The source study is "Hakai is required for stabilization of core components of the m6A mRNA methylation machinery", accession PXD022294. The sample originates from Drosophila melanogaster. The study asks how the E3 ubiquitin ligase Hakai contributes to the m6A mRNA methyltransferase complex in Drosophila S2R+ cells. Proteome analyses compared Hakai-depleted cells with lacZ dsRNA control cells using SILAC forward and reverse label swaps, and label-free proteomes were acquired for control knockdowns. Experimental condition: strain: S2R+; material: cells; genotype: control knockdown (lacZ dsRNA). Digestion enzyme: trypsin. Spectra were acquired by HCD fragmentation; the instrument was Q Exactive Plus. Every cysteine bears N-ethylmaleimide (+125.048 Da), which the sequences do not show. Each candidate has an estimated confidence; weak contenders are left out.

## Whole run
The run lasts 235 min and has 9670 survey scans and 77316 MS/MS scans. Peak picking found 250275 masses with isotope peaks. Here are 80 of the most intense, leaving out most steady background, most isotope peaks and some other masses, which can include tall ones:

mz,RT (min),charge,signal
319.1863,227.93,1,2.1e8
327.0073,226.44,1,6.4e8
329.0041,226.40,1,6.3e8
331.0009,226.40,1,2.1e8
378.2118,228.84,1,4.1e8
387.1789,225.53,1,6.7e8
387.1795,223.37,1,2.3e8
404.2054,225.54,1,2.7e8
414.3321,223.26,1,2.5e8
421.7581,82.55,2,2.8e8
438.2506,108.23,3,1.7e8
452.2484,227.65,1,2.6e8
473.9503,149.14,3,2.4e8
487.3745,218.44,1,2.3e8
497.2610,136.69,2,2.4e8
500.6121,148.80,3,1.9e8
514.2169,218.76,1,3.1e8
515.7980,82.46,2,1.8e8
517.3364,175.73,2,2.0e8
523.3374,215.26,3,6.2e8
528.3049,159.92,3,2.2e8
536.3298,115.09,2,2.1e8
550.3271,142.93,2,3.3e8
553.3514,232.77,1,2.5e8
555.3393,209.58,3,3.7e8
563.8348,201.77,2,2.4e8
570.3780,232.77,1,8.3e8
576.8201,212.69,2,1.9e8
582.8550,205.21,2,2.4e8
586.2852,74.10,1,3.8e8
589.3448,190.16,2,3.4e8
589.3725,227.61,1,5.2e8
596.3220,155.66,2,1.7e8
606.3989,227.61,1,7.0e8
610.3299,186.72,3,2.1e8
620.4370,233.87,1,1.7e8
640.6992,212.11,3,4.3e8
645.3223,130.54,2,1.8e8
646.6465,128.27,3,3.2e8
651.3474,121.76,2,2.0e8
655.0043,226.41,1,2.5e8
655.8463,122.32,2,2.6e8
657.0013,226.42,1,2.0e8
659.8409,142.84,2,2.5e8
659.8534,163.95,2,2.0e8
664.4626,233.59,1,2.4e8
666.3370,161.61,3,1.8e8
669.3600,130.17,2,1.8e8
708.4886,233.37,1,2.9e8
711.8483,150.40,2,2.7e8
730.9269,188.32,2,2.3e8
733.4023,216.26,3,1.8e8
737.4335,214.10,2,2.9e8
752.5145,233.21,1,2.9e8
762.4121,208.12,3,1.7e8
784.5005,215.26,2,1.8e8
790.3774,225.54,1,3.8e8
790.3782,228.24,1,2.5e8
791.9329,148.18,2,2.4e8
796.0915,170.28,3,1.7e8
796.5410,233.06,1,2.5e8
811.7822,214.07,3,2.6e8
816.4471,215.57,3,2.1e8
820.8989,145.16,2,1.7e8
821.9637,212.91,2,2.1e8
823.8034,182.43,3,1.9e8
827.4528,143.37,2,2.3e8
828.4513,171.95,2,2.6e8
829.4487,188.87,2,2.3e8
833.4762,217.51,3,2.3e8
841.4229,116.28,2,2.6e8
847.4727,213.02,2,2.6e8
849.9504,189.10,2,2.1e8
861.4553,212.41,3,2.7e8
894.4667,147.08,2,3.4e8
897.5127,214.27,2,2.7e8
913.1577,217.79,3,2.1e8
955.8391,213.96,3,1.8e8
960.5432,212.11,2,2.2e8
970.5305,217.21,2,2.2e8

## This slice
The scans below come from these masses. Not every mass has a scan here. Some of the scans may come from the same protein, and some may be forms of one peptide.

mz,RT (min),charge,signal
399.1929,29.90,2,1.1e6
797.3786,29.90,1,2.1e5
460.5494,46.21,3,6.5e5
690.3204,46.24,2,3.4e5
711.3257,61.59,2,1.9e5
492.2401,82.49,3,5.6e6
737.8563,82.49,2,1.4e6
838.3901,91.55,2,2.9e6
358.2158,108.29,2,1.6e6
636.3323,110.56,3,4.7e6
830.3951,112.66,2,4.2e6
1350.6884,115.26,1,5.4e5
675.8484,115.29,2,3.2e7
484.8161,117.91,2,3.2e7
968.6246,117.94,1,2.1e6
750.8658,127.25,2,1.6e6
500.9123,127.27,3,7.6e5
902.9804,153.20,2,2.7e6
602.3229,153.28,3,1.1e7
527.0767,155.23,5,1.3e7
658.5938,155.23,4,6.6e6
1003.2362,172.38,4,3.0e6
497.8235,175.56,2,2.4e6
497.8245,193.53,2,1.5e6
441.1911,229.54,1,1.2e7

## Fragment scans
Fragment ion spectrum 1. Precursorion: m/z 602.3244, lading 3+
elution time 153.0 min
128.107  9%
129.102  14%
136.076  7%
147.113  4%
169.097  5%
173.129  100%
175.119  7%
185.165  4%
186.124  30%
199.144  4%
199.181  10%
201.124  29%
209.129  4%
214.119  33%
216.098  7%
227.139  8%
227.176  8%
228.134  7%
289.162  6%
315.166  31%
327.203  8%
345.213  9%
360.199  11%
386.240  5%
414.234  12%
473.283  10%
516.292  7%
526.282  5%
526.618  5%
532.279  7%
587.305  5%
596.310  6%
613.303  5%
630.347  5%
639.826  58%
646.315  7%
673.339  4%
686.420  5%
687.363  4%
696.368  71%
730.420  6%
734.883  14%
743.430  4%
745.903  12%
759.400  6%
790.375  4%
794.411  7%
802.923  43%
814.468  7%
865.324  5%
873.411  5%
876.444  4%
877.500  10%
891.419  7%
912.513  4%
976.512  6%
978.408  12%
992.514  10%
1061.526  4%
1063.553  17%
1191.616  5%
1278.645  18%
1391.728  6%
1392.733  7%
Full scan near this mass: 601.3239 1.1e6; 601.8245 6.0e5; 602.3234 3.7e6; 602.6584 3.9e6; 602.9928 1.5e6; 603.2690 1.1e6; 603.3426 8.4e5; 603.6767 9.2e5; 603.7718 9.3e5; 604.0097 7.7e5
Interpretation: TVNVISQADFEKLAGGR
Confidence in the match: 0.99
From: La-related protein 1 (larp, Q9VAW5)
Peak assignments:
128.107  9% n/a
129.102  14% n/a
136.076  7% n/a
147.113  4% n/a
169.097  5% n/a
173.129  100% a2
175.119  7% y1
185.165  4% n/a
186.124  30% VN-CO internal
199.144  4% n/a
199.181  10% n/a
201.124  29% b2
209.129  4% n/a
214.119  33% VN internal
216.098  7% SQ internal
227.139  8% n/a
227.176  8% n/a
228.134  7% n/a
289.162  6% y3
315.166  31% b3
327.203  8% NVI internal
345.213  9% n/a
360.199  11% y4
386.240  5% a4
414.234  12% b4
473.283  10% y5
516.292  7% n/a
526.282  5% n/a
526.618  5% n/a
532.279  7% y10++
587.305  5% y11-H2O++
596.310  6% y11++
613.303  5% n/a
630.347  5% n/a
639.826  58% y12++
646.315  7% n/a
673.339  4% n/a
686.420  5% n/a
687.363  4% y13-H2O++
696.368  71% y13++
730.420  6% y7
734.883  14% n/a
743.430  4% n/a
745.903  12% y14++
759.400  6% n/a
790.375  4% n/a
794.411  7% y15-NH3++
802.923  43% y15++
814.468  7% n/a
865.324  5% n/a
873.411  5% n/a
876.444  4% n/a
877.500  10% n/a
891.419  7% n/a
912.513  4% n/a
976.512  6% n/a
978.408  12% n/a
992.514  10% y9
1061.526  4% n/a
1063.553  17% y10
1191.616  5% y11
1278.645  18% y12
1391.728  6% y13
1392.733  7% y13 isotope

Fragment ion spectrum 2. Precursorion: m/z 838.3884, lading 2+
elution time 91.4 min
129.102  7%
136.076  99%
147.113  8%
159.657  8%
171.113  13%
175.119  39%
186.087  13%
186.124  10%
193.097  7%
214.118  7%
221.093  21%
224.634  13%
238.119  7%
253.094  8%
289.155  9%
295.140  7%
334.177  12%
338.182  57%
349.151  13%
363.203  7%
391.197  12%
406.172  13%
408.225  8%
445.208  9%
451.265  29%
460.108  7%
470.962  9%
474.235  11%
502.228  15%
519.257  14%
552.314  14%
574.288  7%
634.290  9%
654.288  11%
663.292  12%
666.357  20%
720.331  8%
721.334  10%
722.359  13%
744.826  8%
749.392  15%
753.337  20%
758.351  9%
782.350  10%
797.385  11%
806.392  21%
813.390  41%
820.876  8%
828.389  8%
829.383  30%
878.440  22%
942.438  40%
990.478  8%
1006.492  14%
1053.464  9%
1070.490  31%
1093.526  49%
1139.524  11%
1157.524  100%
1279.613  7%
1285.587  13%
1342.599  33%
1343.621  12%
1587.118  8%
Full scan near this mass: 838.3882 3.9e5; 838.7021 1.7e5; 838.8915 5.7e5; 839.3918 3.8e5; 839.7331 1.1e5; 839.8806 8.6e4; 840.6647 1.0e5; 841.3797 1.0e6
Interpretation: LGYGQSQEM(ox)NTLYR
Confidence in the match: 0.99
From: La-related protein 1 (larp, Q9VAW5)
Peak assignments:
129.102  7% n/a
136.076  99% immonium Y
147.113  8% n/a
159.657  8% n/a
171.113  13% b2
175.119  39% y1
186.087  13% GQ internal
186.124  10% n/a
193.097  7% GY-CO internal
214.118  7% n/a
221.093  21% GY internal
224.634  13% n/a
238.119  7% n/a
253.094  8% n/a
289.155  9% n/a
295.140  7% n/a
334.177  12% b3
338.182  57% y2
349.151  13% YGQ internal
363.203  7% a4
391.197  12% b4
406.172  13% GYGQ internal
408.225  8% n/a
445.208  9% n/a
451.265  29% y3
460.108  7% n/a
470.962  9% n/a
474.235  11% n/a
502.228  15% b5-NH3
519.257  14% b5
552.314  14% y4
574.288  7% n/a
634.290  9% y10-H2O++
654.288  11% n/a
663.292  12% y11-NH3++
666.357  20% y5
720.331  8% n/a
721.334  10% y12-CH4SO++
722.359  13% n/a
744.826  8% y12-NH3++
749.392  15% y6-CH4SO
753.337  20% y12++
758.351  9% n/a
782.350  10% n/a
797.385  11% n/a
806.392  21% p-CH4SO++
813.390  41% y6
820.876  8% n/a
828.389  8% n/a
829.383  30% p-H2O++
878.440  22% y7-CH4SO
942.438  40% y7
990.478  8% n/a
1006.492  14% y8-CH4SO
1053.464  9% y8-NH3
1070.490  31% y8
1093.526  49% y9-CH4SO
1139.524  11% y9-H2O
1157.524  100% y9
1279.613  7% n/a
1285.587  13% y10
1342.599  33% y11
1343.621  12% n/a
1587.118  8% n/a

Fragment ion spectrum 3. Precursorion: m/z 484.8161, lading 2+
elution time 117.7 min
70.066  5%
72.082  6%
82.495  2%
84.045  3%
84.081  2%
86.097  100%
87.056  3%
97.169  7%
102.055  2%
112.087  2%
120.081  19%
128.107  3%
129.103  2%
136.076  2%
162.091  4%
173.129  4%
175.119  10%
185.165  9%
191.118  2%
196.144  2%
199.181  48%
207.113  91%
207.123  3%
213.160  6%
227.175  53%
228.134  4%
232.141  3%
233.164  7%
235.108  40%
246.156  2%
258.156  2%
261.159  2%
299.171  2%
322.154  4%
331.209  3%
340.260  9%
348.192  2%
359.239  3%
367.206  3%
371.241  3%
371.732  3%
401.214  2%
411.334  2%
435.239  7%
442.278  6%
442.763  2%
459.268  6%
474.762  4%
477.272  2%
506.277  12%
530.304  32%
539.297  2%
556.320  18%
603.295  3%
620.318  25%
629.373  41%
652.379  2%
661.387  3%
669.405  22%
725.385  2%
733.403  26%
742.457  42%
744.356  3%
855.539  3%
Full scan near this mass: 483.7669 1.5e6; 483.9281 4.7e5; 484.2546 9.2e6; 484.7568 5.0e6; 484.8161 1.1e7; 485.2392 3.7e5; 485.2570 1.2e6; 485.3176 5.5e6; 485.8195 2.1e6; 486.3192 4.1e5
Interpretation: LLIVAQVGR
Confidence in the match: 0.99
From: La-related protein 1 (larp, Q9VAW5)
Peak assignments:
70.066  5% n/a
72.082  6% immonium V
82.495  2% n/a
84.045  3% immonium Q-NH3
84.081  2% n/a
86.097  100% immonium L/I
87.056  3% n/a
97.169  7% n/a
102.055  2% n/a
112.087  2% immonium R-NH3
120.081  19% n/a
128.107  3% n/a
129.103  2% n/a
136.076  2% n/a
162.091  4% n/a
173.129  4% n/a
175.119  10% y1
185.165  9% IV-CO internal
191.118  2% n/a
196.144  2% n/a
199.181  48% a2
207.113  91% n/a
207.123  3% n/a
213.160  6% IV internal
227.175  53% b2
228.134  4% QV internal
232.141  3% y2
233.164  7% n/a
235.108  40% n/a
246.156  2% n/a
258.156  2% n/a
261.159  2% n/a
299.171  2% VAQ internal
322.154  4% n/a
331.209  3% y3
340.260  9% b3
348.192  2% n/a
359.239  3% n/a
367.206  3% n/a
371.241  3% n/a
371.732  3% y7++
401.214  2% n/a
411.334  2% n/a
435.239  7% n/a
442.278  6% n/a
442.763  2% n/a
459.268  6% y4
474.762  4% n/a
477.272  2% n/a
506.277  12% n/a
530.304  32% y5
539.297  2% n/a
556.320  18% n/a
603.295  3% n/a
620.318  25% n/a
629.373  41% y6
652.379  2% n/a
661.387  3% n/a
669.405  22% n/a
725.385  2% n/a
733.403  26% n/a
742.457  42% y7
744.356  3% n/a
855.539  3% y8
Probable second peptide in the scan: SFLNAIM(ox)R (2+, m/z 484.25): b2 235.108, y2 322.154, b3 348.192, y3 435.239, y4 506.277, y5 620.318, y6 733.403

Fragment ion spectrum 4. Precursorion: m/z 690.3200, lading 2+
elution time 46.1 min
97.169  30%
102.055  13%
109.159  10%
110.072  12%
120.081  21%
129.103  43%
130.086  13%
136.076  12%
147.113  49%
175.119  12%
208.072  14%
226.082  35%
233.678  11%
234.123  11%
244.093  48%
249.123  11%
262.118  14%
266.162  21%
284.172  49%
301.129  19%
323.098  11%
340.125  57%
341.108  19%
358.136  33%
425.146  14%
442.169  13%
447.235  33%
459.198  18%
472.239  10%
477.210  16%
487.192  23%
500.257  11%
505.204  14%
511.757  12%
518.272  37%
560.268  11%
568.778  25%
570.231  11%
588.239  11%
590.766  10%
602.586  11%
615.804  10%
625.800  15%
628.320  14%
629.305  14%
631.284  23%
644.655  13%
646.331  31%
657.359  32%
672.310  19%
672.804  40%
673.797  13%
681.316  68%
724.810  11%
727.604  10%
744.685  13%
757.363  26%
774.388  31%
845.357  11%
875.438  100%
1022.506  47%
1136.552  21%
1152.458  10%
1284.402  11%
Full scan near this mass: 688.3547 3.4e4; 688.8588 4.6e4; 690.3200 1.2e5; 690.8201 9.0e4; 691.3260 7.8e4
Interpretation: ENNFTQQAYHK
Confidence in the match: 0.99
From: La-related protein 1 (larp, Q9VAW5)
Peak assignments:
97.169  30% n/a
102.055  13% a1
109.159  10% n/a
110.072  12% immonium H
120.081  21% immonium F
129.103  43% y1-H2O
130.086  13% y1-NH3
136.076  12% immonium Y
147.113  49% y1
175.119  12% n/a
208.072  14% n/a
226.082  35% b2-H2O
233.678  11% n/a
234.123  11% NF-CO internal
244.093  48% b2
249.123  11% FT internal
262.118  14% NF internal
266.162  21% y2-H2O
284.172  49% y2
301.129  19% YH internal
323.098  11% n/a
340.125  57% b3-H2O
341.108  19% b3-NH3
358.136  33% b3
425.146  14% n/a
442.169  13% n/a
447.235  33% y3
459.198  18% n/a
472.239  10% n/a
477.210  16% a4
487.192  23% b4-H2O
500.257  11% n/a
505.204  14% b4
511.757  12% y8++
518.272  37% y4
560.268  11% y9-NH3++
568.778  25% y9++
570.231  11% n/a
588.239  11% b5-H2O
590.766  10% n/a
602.586  11% n/a
615.804  10% n/a
625.800  15% y10++
628.320  14% n/a
629.305  14% y5-NH3
631.284  23% n/a
644.655  13% n/a
646.331  31% y5
657.359  32% n/a
672.310  19% n/a
672.804  40% n/a
673.797  13% n/a
681.316  68% p-H2O++
724.810  11% n/a
727.604  10% n/a
744.685  13% n/a
757.363  26% y6-NH3
774.388  31% y6
845.357  11% n/a
875.438  100% y7
1022.506  47% y8
1136.552  21% y9
1152.458  10% n/a
1284.402  11% n/a

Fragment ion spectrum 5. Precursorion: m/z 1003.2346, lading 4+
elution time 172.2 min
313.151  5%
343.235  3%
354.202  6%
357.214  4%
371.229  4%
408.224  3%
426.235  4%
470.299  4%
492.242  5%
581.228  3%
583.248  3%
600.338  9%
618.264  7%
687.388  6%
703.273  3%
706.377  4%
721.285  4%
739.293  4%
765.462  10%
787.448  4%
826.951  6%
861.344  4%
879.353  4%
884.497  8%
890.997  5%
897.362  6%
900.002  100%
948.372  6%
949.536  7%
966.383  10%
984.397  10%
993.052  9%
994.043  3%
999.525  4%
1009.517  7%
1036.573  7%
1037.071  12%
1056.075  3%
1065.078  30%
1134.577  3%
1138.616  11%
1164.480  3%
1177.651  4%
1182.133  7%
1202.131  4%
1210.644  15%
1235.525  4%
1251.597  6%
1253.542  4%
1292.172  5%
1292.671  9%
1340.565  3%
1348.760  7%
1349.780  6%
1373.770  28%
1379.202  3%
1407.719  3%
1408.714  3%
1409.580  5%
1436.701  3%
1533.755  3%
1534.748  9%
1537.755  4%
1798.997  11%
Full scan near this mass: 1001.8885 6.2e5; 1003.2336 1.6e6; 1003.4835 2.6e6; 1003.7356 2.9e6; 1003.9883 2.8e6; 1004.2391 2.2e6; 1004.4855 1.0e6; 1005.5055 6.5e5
Interpretation: TTSM(ox)GSSAGTSPTASSYGSFGSSVPQSLPVFQHPSHALLK
Confidence in the match: 0.90
From: La-related protein 1 (larp, Q9VAW5)
Peak assignments:
313.151  5% PQS internal
343.235  3% n/a
354.202  6% n/a
357.214  4% n/a
371.229  4% n/a
408.224  3% n/a
426.235  4% PQSL internal
470.299  4% n/a
492.242  5% n/a
581.228  3% b6
583.248  3% n/a
600.338  9% y16+++
618.264  7% n/a
687.388  6% y12++
703.273  3% n/a
706.377  4% n/a
721.285  4% b8-H2O
739.293  4% b8
765.462  10% y7
787.448  4% y14++
826.951  6% n/a
861.344  4% n/a
879.353  4% b10-H2O
884.497  8% n/a
890.997  5% y16-H2O++
897.362  6% b10
900.002  100% y16++
948.372  6% n/a
949.536  7% y17++
966.383  10% b11-H2O
984.397  10% b11
993.052  9% y18++
994.043  3% n/a
999.525  4% n/a
1009.517  7% y29+++
1036.573  7% y19++
1037.071  12% y19++ isotope
1056.075  3% y20-H2O++
1065.078  30% y20++
1134.577  3% n/a
1138.616  11% y21++
1164.480  3% b13-H2O
1177.651  4% y10
1182.133  7% y22++
1202.131  4% y23-NH3++
1210.644  15% y23++
1235.525  4% b14-H2O
1251.597  6% n/a
1253.542  4% b14
1292.172  5% y24++
1292.671  9% y24++ isotope
1340.565  3% b15
1348.760  7% n/a
1349.780  6% n/a
1373.770  28% y12
1379.202  3% y26++
1407.719  3% n/a
1408.714  3% n/a
1409.580  5% b16-H2O
1436.701  3% n/a
1533.755  3% n/a
1534.748  9% n/a
1537.755  4% n/a
1798.997  11% y16

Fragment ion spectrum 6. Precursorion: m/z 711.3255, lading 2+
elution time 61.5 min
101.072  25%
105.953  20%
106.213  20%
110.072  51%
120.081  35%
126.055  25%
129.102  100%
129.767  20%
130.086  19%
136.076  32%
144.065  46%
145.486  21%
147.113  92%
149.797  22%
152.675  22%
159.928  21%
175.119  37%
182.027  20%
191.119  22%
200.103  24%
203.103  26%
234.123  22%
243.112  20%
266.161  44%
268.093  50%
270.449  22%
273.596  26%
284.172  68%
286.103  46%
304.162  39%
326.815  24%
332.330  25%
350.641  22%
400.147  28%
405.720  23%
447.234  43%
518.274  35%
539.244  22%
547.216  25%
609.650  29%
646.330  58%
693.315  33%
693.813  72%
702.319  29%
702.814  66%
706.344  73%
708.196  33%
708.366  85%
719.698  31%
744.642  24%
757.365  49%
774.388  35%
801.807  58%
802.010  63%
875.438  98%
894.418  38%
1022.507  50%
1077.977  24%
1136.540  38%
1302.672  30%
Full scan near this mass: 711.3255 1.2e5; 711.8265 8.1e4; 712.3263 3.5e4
Against scan 4, this peptide measures about 42.01 Da heavier. Shared peaks include that scan's y2, y3, y4, y5, y6, y7, y8 and y9. Shifted by that mass: that scan's b2 to 286.103, b3 to 400.147, b4 to 547.216.
Interpretation: (ac)-ENNFTQQAYHK
Confidence in the match: 0.90
From: La-related protein 1 (larp, Q9VAW5)
Peak assignments:
101.072  25% immonium Q
105.953  20% n/a
106.213  20% n/a
110.072  51% immonium H
120.081  35% immonium F
126.055  25% n/a
129.102  100% y1-H2O
129.767  20% n/a
130.086  19% y1-NH3
136.076  32% immonium Y
144.065  46% a1
145.486  21% n/a
147.113  92% y1
149.797  22% n/a
152.675  22% n/a
159.928  21% n/a
175.119  37% n/a
182.027  20% n/a
191.119  22% n/a
200.103  24% QA internal
203.103  26% n/a
234.123  22% n/a
243.112  20% n/a
266.161  44% y2-H2O
268.093  50% b2-H2O
270.449  22% n/a
273.596  26% n/a
284.172  68% y2
286.103  46% b2
304.162  39% n/a
326.815  24% n/a
332.330  25% n/a
350.641  22% n/a
400.147  28% b3
405.720  23% n/a
447.234  43% y3
518.274  35% y4
539.244  22% n/a
547.216  25% b4
609.650  29% n/a
646.330  58% y5
693.315  33% n/a
693.813  72% n/a
702.319  29% p-H2O++
702.814  66% p-NH3++
706.344  73% n/a
708.196  33% n/a
708.366  85% n/a
719.698  31% n/a
744.642  24% n/a
757.365  49% y6-NH3
774.388  35% y6
801.807  58% n/a
802.010  63% n/a
875.438  98% y7
894.418  38% n/a
1022.507  50% y8
1077.977  24% n/a
1136.540  38% y9
1302.672  30% n/a

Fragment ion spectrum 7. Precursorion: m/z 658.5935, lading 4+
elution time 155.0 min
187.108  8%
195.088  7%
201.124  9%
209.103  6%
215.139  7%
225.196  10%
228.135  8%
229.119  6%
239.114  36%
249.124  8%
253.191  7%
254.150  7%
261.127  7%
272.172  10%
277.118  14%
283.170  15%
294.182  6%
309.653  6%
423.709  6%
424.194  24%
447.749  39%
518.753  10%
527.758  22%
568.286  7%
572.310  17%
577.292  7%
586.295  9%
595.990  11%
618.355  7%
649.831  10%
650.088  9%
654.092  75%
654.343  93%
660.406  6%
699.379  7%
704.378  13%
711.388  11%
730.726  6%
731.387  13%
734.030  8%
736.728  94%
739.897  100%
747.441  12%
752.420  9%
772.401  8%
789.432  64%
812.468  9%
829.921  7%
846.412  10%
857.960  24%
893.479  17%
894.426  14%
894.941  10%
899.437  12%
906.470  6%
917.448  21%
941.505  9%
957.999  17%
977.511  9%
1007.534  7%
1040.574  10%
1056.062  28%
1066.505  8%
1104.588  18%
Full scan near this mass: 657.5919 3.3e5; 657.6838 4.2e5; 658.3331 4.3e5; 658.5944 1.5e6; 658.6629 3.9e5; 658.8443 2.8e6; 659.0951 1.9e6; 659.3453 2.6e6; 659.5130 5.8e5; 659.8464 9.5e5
Interpretation: HTANPPVEAHVGWLLDTVEHRPR
Confidence in the match: 0.99
From: La-related protein 1 (larp, Q9VAW5)
Peak assignments:
187.108  8% n/a
195.088  7% n/a
201.124  9% TV internal
209.103  6% AH internal
215.139  7% n/a
225.196  10% n/a
228.135  8% n/a
229.119  6% VE internal
239.114  36% b2
249.124  8% n/a
253.191  7% n/a
254.150  7% n/a
261.127  7% b5++
272.172  10% y2
277.118  14% n/a
283.170  15% y4++
294.182  6% PPV internal
309.653  6% b6++
423.709  6% b8++
424.194  24% b4
447.749  39% y7++
518.753  10% b10-H2O++
527.758  22% b10++
568.286  7% b11-H2O++
572.310  17% y14+++
577.292  7% b11++
586.295  9% n/a
595.990  11% y15+++
618.355  7% n/a
649.831  10% n/a
650.088  9% n/a
654.092  75% p-H2O++++
654.343  93% p-NH3++++
660.406  6% n/a
699.379  7% n/a
704.378  13% y18+++
711.388  11% y11++
730.726  6% n/a
731.387  13% y12-NH3++
734.030  8% n/a
736.728  94% y19+++
739.897  100% y12++
747.441  12% n/a
752.420  9% n/a
772.401  8% n/a
789.432  64% y13++
812.468  9% n/a
829.921  7% n/a
846.412  10% b8
857.960  24% y14++
893.479  17% y15++
894.426  14% n/a
894.941  10% n/a
899.437  12% b9-H2O
906.470  6% n/a
917.448  21% b9
941.505  9% n/a
957.999  17% y16++
977.511  9% n/a
1007.534  7% y17++
1040.574  10% n/a
1056.062  28% y18++
1066.505  8% n/a
1104.588  18% y19++
Probable second peptide in the scan: FEVELLNEAPR (2+, m/z 658.84): b2 277.118, y5 586.295, y6 699.379, y7 812.468, y8 941.505, y9 1040.574

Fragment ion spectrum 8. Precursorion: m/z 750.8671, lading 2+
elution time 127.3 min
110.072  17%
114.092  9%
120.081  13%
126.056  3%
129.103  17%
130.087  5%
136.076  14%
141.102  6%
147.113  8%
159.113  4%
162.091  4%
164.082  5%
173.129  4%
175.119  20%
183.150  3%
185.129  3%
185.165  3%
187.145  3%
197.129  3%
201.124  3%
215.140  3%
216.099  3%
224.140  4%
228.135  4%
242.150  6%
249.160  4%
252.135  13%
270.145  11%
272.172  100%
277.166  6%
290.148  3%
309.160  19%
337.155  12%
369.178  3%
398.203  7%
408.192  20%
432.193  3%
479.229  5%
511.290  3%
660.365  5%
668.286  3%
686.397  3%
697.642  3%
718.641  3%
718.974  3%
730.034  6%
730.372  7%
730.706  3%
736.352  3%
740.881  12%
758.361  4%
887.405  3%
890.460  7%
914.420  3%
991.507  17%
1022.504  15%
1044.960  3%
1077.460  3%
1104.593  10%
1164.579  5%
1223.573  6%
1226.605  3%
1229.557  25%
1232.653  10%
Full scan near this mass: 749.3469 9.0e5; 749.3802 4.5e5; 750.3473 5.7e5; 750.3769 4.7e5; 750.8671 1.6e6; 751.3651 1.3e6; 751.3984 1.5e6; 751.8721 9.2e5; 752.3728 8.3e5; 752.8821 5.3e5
Interpretation: (+26)-FYAAPNSHSIDPR
Confidence in the match: 0.85
From: La-related protein 1 (larp, Q9VAW5)
Peak assignments:
110.072  17% immonium H
114.092  9% n/a
120.081  13% immonium F
126.056  3% n/a
129.103  17% n/a
130.087  5% n/a
136.076  14% immonium Y
141.102  6% n/a
147.113  8% n/a
159.113  4% n/a
162.091  4% n/a
164.082  5% n/a
173.129  4% SI-CO internal
175.119  20% y1
183.150  3% n/a
185.129  3% n/a
185.165  3% n/a
187.145  3% n/a
197.129  3% n/a
201.124  3% SI internal
215.140  3% n/a
216.099  3% n/a
224.140  4% n/a
228.135  4% n/a
242.150  6% n/a
249.160  4% n/a
252.135  13% n/a
270.145  11% n/a
272.172  100% y2
277.166  6% n/a
290.148  3% n/a
309.160  19% a2
337.155  12% b2
369.178  3% n/a
398.203  7% n/a
408.192  20% b3
432.193  3% n/a
479.229  5% b4
511.290  3% n/a
660.365  5% n/a
668.286  3% n/a
686.397  3% n/a
697.642  3% n/a
718.641  3% n/a
718.974  3% n/a
730.034  6% n/a
730.372  7% n/a
730.706  3% n/a
736.352  3% n/a
740.881  12% n/a
758.361  4% n/a
887.405  3% n/a
890.460  7% n/a
914.420  3% b8
991.507  17% n/a
1022.504  15% y9
1044.960  3% n/a
1077.460  3% n/a
1104.593  10% n/a
1164.579  5% y11
1223.573  6% n/a
1226.605  3% n/a
1229.557  25% b11
1232.653  10% n/a

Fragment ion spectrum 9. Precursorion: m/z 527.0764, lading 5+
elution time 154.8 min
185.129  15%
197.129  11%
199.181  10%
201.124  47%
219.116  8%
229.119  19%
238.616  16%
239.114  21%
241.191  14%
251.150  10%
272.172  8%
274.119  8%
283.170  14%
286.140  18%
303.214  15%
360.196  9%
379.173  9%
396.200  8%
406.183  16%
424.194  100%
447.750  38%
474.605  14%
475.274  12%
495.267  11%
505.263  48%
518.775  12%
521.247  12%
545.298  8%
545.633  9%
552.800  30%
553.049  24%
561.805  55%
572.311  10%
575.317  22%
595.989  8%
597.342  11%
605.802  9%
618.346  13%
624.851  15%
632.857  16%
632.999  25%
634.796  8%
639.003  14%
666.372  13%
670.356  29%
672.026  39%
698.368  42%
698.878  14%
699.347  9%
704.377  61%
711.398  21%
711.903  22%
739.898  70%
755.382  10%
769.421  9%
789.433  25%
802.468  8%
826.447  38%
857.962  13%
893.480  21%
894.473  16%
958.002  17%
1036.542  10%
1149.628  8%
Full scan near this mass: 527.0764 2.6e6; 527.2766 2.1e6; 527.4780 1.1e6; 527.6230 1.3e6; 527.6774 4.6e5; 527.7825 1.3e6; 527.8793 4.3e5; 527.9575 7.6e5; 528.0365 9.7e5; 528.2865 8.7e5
The same neutral mass as scan 7, in a different charge state and at about the same time. Shared peaks include scan 7's y12++, y13++, y14++, y14+++, y15++, y15+++, y16++ and y18+++.
Interpretation: HTANPPVEAHVGWLLDTVEHRPR
Confidence in the match: 0.99
From: La-related protein 1 (larp, Q9VAW5)
Peak assignments:
185.129  15% n/a
197.129  11% PV internal
199.181  10% n/a
201.124  47% TV internal
219.116  8% n/a
229.119  19% VE internal
238.616  16% n/a
239.114  21% b2
241.191  14% n/a
251.150  10% n/a
272.172  8% y2
274.119  8% n/a
283.170  14% y4++
286.140  18% n/a
303.214  15% n/a
360.196  9% n/a
379.173  9% n/a
396.200  8% a4
406.183  16% b4-H2O
424.194  100% b4
447.750  38% y7++
474.605  14% n/a
475.274  12% n/a
495.267  11% n/a
505.263  48% y8++
518.775  12% n/a
521.247  12% b5
545.298  8% n/a
545.633  9% n/a
552.800  30% y9-H2O++
553.049  24% n/a
561.805  55% y9++
572.311  10% y14+++
575.317  22% n/a
595.989  8% y15+++
597.342  11% n/a
605.802  9% b12++
618.346  13% y10++
624.851  15% n/a
632.857  16% n/a
632.999  25% n/a
634.796  8% n/a
639.003  14% y16+++
666.372  13% n/a
670.356  29% n/a
672.026  39% y17+++
698.368  42% n/a
698.878  14% n/a
699.347  9% n/a
704.377  61% y18+++
711.398  21% n/a
711.903  22% n/a
739.898  70% y12++
755.382  10% b14++
769.421  9% n/a
789.433  25% y13++
802.468  8% n/a
826.447  38% n/a
857.962  13% y14++
893.480  21% y15++
894.473  16% n/a
958.002  17% y16++
1036.542  10% n/a
1149.628  8% n/a

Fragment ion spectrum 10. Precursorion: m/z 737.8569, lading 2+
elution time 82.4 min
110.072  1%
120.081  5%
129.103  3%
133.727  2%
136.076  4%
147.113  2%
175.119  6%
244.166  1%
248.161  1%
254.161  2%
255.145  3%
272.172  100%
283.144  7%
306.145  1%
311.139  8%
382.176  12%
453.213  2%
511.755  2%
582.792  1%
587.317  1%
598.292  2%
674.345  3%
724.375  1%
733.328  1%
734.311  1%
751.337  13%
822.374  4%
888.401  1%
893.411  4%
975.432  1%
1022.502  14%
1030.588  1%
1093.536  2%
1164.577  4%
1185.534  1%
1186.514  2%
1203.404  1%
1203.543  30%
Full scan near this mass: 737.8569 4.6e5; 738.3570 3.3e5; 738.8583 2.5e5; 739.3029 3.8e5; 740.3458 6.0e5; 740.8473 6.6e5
Relative to scan 8, the neutral mass is about 26.02 Da lighter. The peaks in common include scan 8's y1, y2, y9 and y11. Shifted by that mass: scan 8's b2 to 311.139, b3 to 382.176, b4 to 453.213, b8 to 888.401, b11 to 1203.543.
Interpretation: FYAAPNSHSIDPR
Confidence in the match: 0.99
From: La-related protein 1 (larp, Q9VAW5)
Peak assignments:
110.072  1% immonium H
120.081  5% immonium F
129.103  3% n/a
133.727  2% n/a
136.076  4% immonium Y
147.113  2% n/a
175.119  6% y1
244.166  1% n/a
248.161  1% n/a
254.161  2% y2-H2O
255.145  3% y2-NH3
272.172  100% y2
283.144  7% a2
306.145  1% YAA internal
311.139  8% b2
382.176  12% b3
453.213  2% b4
511.755  2% y9++
582.792  1% y11++
587.317  1% y5
598.292  2% n/a
674.345  3% n/a
724.375  1% y6
733.328  1% b7-H2O
734.311  1% b7-NH3
751.337  13% b7
822.374  4% n/a
888.401  1% b8
893.411  4% n/a
975.432  1% b9
1022.502  14% y9
1030.588  1% n/a
1093.536  2% y10
1164.577  4% y11
1185.534  1% b11-H2O
1186.514  2% b11-NH3
1203.404  1% n/a
1203.543  30% b11

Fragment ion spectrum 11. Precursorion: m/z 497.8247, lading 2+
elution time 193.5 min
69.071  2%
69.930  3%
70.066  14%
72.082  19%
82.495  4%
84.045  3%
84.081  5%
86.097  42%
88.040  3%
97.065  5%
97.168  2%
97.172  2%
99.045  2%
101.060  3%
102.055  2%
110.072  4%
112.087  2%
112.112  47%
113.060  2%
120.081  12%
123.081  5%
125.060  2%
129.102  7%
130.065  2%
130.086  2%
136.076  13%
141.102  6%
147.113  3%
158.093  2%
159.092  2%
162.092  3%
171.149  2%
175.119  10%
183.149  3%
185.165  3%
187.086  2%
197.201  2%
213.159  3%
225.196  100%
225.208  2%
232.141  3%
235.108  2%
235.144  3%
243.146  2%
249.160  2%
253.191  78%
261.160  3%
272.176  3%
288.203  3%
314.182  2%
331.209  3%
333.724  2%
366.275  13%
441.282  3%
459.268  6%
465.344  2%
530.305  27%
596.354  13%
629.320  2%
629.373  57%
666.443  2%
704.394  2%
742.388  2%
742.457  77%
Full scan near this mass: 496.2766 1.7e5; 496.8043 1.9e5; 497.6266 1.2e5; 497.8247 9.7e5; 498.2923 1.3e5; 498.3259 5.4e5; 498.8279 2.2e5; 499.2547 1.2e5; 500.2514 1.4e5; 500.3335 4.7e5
Relative to scan 3, this peptide measures about 26.02 Da heavier. The peaks in common include scan 3's y1, y2, y3, y4, y5, y6 and y7. Shifted by that mass: that scan's b2 to 253.191, b3 to 366.275.
Interpretation: (+26)-LLIVAQVGR
Confidence in the match: 0.80
From: La-related protein 1 (larp, Q9VAW5), if the peptide is right
Peak assignments:
69.071  2% n/a
69.930  3% n/a
70.066  14% n/a
72.082  19% immonium V
82.495  4% n/a
84.045  3% immonium Q-NH3
84.081  5% n/a
86.097  42% immonium L/I
88.040  3% n/a
97.065  5% n/a
97.168  2% n/a
97.172  2% n/a
99.045  2% n/a
101.060  3% n/a
102.055  2% n/a
110.072  4% n/a
112.087  2% immonium R-NH3
112.112  47% a1
113.060  2% n/a
120.081  12% n/a
123.081  5% n/a
125.060  2% n/a
129.102  7% n/a
130.065  2% n/a
130.086  2% n/a
136.076  13% n/a
141.102  6% n/a
147.113  3% n/a
158.093  2% y1-NH3
159.092  2% n/a
162.092  3% n/a
171.149  2% n/a
175.119  10% y1
183.149  3% n/a
185.165  3% IV-CO internal
187.086  2% n/a
197.201  2% n/a
213.159  3% IV internal
225.196  100% a2
225.208  2% n/a
232.141  3% y2
235.108  2% n/a
235.144  3% n/a
243.146  2% n/a
249.160  2% n/a
253.191  78% b2
261.160  3% n/a
272.176  3% n/a
288.203  3% n/a
314.182  2% y3-NH3
331.209  3% y3
333.724  2% n/a
366.275  13% b3
441.282  3% n/a
459.268  6% y4
465.344  2% b4
530.305  27% y5
596.354  13% n/a
629.320  2% n/a
629.373  57% y6
666.443  2% n/a
704.394  2% n/a
742.388  2% n/a
742.457  77% y7

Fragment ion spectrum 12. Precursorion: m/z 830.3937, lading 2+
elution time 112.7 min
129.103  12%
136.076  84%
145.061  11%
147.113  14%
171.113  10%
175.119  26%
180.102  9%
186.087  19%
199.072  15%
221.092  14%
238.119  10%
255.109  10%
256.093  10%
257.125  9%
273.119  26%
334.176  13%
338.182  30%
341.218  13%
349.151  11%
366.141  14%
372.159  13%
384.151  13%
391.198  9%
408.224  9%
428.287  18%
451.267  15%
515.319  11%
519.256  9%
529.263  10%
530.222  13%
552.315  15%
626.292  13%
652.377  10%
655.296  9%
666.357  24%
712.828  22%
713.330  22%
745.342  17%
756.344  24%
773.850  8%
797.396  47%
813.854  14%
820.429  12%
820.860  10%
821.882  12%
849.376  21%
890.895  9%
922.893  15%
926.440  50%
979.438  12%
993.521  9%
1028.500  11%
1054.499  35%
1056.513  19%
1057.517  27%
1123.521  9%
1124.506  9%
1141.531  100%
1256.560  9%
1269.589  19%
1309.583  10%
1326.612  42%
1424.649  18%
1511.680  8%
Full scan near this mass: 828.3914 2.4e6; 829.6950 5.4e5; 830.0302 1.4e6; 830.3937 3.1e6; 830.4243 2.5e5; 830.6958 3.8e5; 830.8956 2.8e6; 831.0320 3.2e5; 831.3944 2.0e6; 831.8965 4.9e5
Against scan 2, this peptide measures about 15.99 Da lighter. The peaks in common include that scan's b3, b4, b5, y1, y2, y3, y4 and y5. Moved by the same mass: that scan's y6 to 797.396, y7 to 926.440, y8 to 1054.499, y9 to 1141.531, y10 to 1269.589.
Interpretation: LGYGQSQEMNTLYR
Confidence in the match: 0.99
From: La-related protein 1 (larp, Q9VAW5)
Peak assignments:
129.103  12% n/a
136.076  84% immonium Y
145.061  11% n/a
147.113  14% n/a
171.113  10% b2
175.119  26% y1
180.102  9% n/a
186.087  19% GQ internal
199.072  15% n/a
221.092  14% GY internal
238.119  10% n/a
255.109  10% GQS-H2O internal
256.093  10% n/a
257.125  9% n/a
273.119  26% GQS internal
334.176  13% b3
338.182  30% y2
341.218  13% n/a
349.151  11% YGQ internal
366.141  14% n/a
372.159  13% n/a
384.151  13% n/a
391.198  9% b4
408.224  9% n/a
428.287  18% n/a
451.267  15% y3
515.319  11% n/a
519.256  9% b5
529.263  10% n/a
530.222  13% n/a
552.315  15% y4
626.292  13% y10-H2O++
652.377  10% n/a
655.296  9% y11-NH3++
666.357  24% y5
712.828  22% n/a
713.330  22% n/a
745.342  17% y12++
756.344  24% n/a
773.850  8% y13++
797.396  47% y6
813.854  14% n/a
820.429  12% n/a
820.860  10% n/a
821.882  12% p-NH3++
849.376  21% n/a
890.895  9% n/a
922.893  15% n/a
926.440  50% y7
979.438  12% n/a
993.521  9% n/a
1028.500  11% n/a
1054.499  35% y8
1056.513  19% n/a
1057.517  27% n/a
1123.521  9% y9-H2O
1124.506  9% y9-NH3
1141.531  100% y9
1256.560  9% n/a
1269.589  19% y10
1309.583  10% y11-NH3
1326.612  42% y11
1424.649  18% n/a
1511.680  8% n/a

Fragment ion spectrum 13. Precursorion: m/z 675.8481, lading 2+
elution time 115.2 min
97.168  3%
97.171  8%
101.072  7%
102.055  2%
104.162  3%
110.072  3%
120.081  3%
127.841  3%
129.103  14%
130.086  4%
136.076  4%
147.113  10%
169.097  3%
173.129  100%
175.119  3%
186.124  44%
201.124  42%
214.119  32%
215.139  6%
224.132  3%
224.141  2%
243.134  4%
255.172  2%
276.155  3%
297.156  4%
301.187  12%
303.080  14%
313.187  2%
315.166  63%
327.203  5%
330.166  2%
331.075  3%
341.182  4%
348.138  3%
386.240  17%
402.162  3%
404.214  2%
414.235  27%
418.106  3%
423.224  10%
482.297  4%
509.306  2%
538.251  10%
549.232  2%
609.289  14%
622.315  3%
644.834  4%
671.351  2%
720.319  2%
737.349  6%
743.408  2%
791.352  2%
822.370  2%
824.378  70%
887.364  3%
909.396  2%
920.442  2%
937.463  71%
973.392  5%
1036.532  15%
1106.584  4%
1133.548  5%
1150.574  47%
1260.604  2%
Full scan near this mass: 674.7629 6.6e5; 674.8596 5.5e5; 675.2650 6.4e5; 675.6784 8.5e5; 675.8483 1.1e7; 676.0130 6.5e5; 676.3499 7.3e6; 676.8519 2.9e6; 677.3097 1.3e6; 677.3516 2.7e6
Relative to scan 1, the neutral mass is about 454.27 Da lighter. Shared peaks include that scan's b2, b3 and b4. Moved by the same mass: that scan's y7 to 276.155 (y2 here), y9 to 538.251 (y4 here), y10 to 609.289 (y5 here), y11 to 737.349 (y6 here), y12 to 824.378 (y7 here).
Interpretation: TVNVISQADFEK
Confidence in the match: 0.99
From: La-related protein 1 (larp, Q9VAW5)
Peak assignments:
97.168  3% n/a
97.171  8% n/a
101.072  7% immonium Q
102.055  2% immonium E
104.162  3% n/a
110.072  3% n/a
120.081  3% immonium F
127.841  3% n/a
129.103  14% y1-H2O
130.086  4% y1-NH3
136.076  4% n/a
147.113  10% y1
169.097  3% n/a
173.129  100% a2
175.119  3% n/a
186.124  44% VN-CO internal
201.124  42% b2
214.119  32% VN internal
215.139  6% n/a
224.132  3% n/a
224.141  2% n/a
243.134  4% n/a
255.172  2% n/a
276.155  3% y2
297.156  4% b3-H2O
301.187  12% n/a
303.080  14% n/a
313.187  2% VNV internal
315.166  63% b3
327.203  5% NVI internal
330.166  2% n/a
331.075  3% n/a
341.182  4% n/a
348.138  3% n/a
386.240  17% a4
402.162  3% SQAD internal
404.214  2% n/a
414.235  27% b4
418.106  3% n/a
423.224  10% y3
482.297  4% n/a
509.306  2% b5-H2O
538.251  10% y4
549.232  2% n/a
609.289  14% y5
622.315  3% n/a
644.834  4% n/a
671.351  2% n/a
720.319  2% y6-NH3
737.349  6% y6
743.408  2% n/a
791.352  2% n/a
822.370  2% n/a
824.378  70% y7
887.364  3% n/a
909.396  2% n/a
920.442  2% y8-NH3
937.463  71% y8
973.392  5% n/a
1036.532  15% y9
1106.584  4% n/a
1133.548  5% y10-NH3
1150.574  47% y10
1260.604  2% n/a

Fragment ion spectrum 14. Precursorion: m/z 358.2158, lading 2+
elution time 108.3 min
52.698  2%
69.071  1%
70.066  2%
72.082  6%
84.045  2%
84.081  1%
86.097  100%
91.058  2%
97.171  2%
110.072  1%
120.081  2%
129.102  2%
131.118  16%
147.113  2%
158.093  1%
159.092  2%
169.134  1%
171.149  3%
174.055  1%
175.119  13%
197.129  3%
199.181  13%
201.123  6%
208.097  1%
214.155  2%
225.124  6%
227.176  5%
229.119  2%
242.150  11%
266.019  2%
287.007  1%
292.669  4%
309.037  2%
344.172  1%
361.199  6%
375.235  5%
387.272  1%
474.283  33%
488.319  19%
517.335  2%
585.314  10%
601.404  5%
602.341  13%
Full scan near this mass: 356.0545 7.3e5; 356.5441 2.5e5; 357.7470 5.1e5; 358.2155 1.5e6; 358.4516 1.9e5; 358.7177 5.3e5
Interpretation: unknown

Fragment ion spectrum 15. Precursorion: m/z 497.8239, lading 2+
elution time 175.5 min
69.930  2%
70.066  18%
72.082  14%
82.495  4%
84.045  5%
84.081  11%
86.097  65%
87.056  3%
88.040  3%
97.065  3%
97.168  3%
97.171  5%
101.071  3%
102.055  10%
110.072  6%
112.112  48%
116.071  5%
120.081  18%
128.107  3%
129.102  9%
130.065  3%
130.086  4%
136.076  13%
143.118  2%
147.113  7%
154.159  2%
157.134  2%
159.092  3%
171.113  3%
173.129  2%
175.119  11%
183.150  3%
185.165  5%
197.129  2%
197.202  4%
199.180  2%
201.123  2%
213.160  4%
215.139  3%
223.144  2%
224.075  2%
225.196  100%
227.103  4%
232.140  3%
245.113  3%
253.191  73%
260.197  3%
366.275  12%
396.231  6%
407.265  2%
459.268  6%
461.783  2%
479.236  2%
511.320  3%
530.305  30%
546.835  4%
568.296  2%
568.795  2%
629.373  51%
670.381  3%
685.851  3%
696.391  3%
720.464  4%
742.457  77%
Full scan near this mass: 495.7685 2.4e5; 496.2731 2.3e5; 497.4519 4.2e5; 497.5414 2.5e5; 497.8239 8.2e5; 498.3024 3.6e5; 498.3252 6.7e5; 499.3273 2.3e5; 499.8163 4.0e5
Compared with scan 3, this peptide measures about 26.02 Da heavier. The peaks in common include scan 3's y1, y2, y4, y5, y6 and y7. Shifted by that mass: that scan's b2 to 253.191, b3 to 366.275.
Interpretation: (+26)-LLIVAQVGR
Confidence in the match: 0.80
From: La-related protein 1 (larp, Q9VAW5), if the peptide is right
Peak assignments:
69.930  2% n/a
70.066  18% n/a
72.082  14% immonium V
82.495  4% n/a
84.045  5% immonium Q-NH3
84.081  11% n/a
86.097  65% immonium L/I
87.056  3% n/a
88.040  3% n/a
97.065  3% n/a
97.168  3% n/a
97.171  5% n/a
101.071  3% immonium Q
102.055  10% n/a
110.072  6% n/a
112.112  48% a1
116.071  5% n/a
120.081  18% n/a
128.107  3% n/a
129.102  9% n/a
130.065  3% n/a
130.086  4% n/a
136.076  13% n/a
143.118  2% VA-CO internal
147.113  7% n/a
154.159  2% n/a
157.134  2% n/a
159.092  3% n/a
171.113  3% VA internal
173.129  2% n/a
175.119  11% y1
183.150  3% n/a
185.165  5% IV-CO internal
197.129  2% n/a
197.202  4% n/a
199.180  2% n/a
201.123  2% n/a
213.160  4% IV internal
215.139  3% n/a
223.144  2% n/a
224.075  2% n/a
225.196  100% a2
227.103  4% n/a
232.140  3% y2
245.113  3% n/a
253.191  73% b2
260.197  3% n/a
366.275  12% b3
396.231  6% n/a
407.265  2% n/a
459.268  6% y4
461.783  2% n/a
479.236  2% n/a
511.320  3% n/a
530.305  30% y5
546.835  4% n/a
568.296  2% n/a
568.795  2% n/a
629.373  51% y6
670.381  3% n/a
685.851  3% n/a
696.391  3% n/a
720.464  4% n/a
742.457  77% y7

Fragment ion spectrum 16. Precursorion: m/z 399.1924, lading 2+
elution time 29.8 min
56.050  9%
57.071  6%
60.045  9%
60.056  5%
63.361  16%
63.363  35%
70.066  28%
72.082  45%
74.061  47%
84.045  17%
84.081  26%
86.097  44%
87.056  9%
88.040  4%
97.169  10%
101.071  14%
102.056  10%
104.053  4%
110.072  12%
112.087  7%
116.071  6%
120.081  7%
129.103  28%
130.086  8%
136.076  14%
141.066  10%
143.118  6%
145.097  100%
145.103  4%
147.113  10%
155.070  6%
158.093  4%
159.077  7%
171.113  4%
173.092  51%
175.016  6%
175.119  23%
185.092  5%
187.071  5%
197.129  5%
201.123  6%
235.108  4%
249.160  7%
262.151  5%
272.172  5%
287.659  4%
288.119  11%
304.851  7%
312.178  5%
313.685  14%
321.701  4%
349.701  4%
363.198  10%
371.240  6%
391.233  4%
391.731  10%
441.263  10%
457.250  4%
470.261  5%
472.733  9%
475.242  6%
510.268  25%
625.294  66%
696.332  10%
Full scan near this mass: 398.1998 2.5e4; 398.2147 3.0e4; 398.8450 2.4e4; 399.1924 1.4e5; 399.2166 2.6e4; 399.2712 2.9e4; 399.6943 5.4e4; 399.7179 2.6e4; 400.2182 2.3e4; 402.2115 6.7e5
Interpretation: TADFTSR
Confidence in the match: 0.99
From: La-related protein 1 (larp, Q9VAW5)
Peak assignments:
56.050  9% n/a
57.071  6% n/a
60.045  9% immonium S
60.056  5% n/a
63.361  16% n/a
63.363  35% n/a
70.066  28% n/a
72.082  45% n/a
74.061  47% a1
84.045  17% n/a
84.081  26% n/a
86.097  44% n/a
87.056  9% n/a
88.040  4% immonium D
97.169  10% n/a
101.071  14% n/a
102.056  10% n/a
104.053  4% n/a
110.072  12% n/a
112.087  7% immonium R-NH3
116.071  6% n/a
120.081  7% immonium F
129.103  28% n/a
130.086  8% n/a
136.076  14% n/a
141.066  10% n/a
143.118  6% n/a
145.097  100% a2
145.103  4% n/a
147.113  10% n/a
155.070  6% n/a
158.093  4% y1-NH3
159.077  7% n/a
171.113  4% n/a
173.092  51% b2
175.016  6% n/a
175.119  23% y1
185.092  5% n/a
187.071  5% n/a
197.129  5% n/a
201.123  6% n/a
235.108  4% n/a
249.160  7% n/a
262.151  5% y2
272.172  5% n/a
287.659  4% n/a
288.119  11% b3
304.851  7% n/a
312.178  5% n/a
313.685  14% n/a
321.701  4% n/a
349.701  4% n/a
363.198  10% y3
371.240  6% n/a
391.233  4% n/a
391.731  10% n/a
441.263  10% n/a
457.250  4% n/a
470.261  5% n/a
472.733  9% n/a
475.242  6% n/a
510.268  25% y4
625.294  66% y5
696.332  10% y6

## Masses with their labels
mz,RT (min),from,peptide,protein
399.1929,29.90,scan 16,TADFTSR,larp
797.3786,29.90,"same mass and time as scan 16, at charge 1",TADFTSR,larp
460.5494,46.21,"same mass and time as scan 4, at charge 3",ENNFTQQAYHK,larp
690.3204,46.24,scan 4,ENNFTQQAYHK,larp
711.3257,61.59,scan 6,(ac)-ENNFTQQAYHK,larp
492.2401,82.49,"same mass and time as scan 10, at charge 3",FYAAPNSHSIDPR,larp
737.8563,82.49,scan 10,FYAAPNSHSIDPR,larp
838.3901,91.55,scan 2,LGYGQSQEM(ox)NTLYR,larp
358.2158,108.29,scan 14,not assigned,-
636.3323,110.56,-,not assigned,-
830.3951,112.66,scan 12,LGYGQSQEMNTLYR,larp
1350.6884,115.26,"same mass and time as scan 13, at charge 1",TVNVISQADFEK,larp
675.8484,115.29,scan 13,TVNVISQADFEK,larp
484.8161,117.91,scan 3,LLIVAQVGR,larp
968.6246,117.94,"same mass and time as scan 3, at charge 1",LLIVAQVGR,larp
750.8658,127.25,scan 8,(+26)-FYAAPNSHSIDPR,larp
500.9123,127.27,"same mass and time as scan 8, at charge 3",(+26)-FYAAPNSHSIDPR,larp
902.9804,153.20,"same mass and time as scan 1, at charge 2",TVNVISQADFEKLAGGR,larp
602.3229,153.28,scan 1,TVNVISQADFEKLAGGR,larp
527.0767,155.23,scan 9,HTANPPVEAHVGWLLDTVEHRPR,larp
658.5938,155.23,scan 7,HTANPPVEAHVGWLLDTVEHRPR,larp
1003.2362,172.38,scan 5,TTSM(ox)GSSAGTSPTASSYGSFGSSVPQSLPVFQHPSHALLK,larp
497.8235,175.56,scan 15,(+26)-LLIVAQVGR (uncertain),"larp, if the peptide is right"
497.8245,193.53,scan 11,(+26)-LLIVAQVGR (uncertain),"larp, if the peptide is right"
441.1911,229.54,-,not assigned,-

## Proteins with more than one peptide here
- Scans 1, 2, 3, 4, 5, 6, 7, 8, 9, 10, 12, 13 and 16: 9 peptides of La-related protein 1 (larp, Q9VAW5). These scans cover residues 1136-1144, 1154-1160, 1194-1210, 1255-1267, 1276-1349 and 1361-1374 of its 1673 residues. Scans 11 and 15 may belong here too.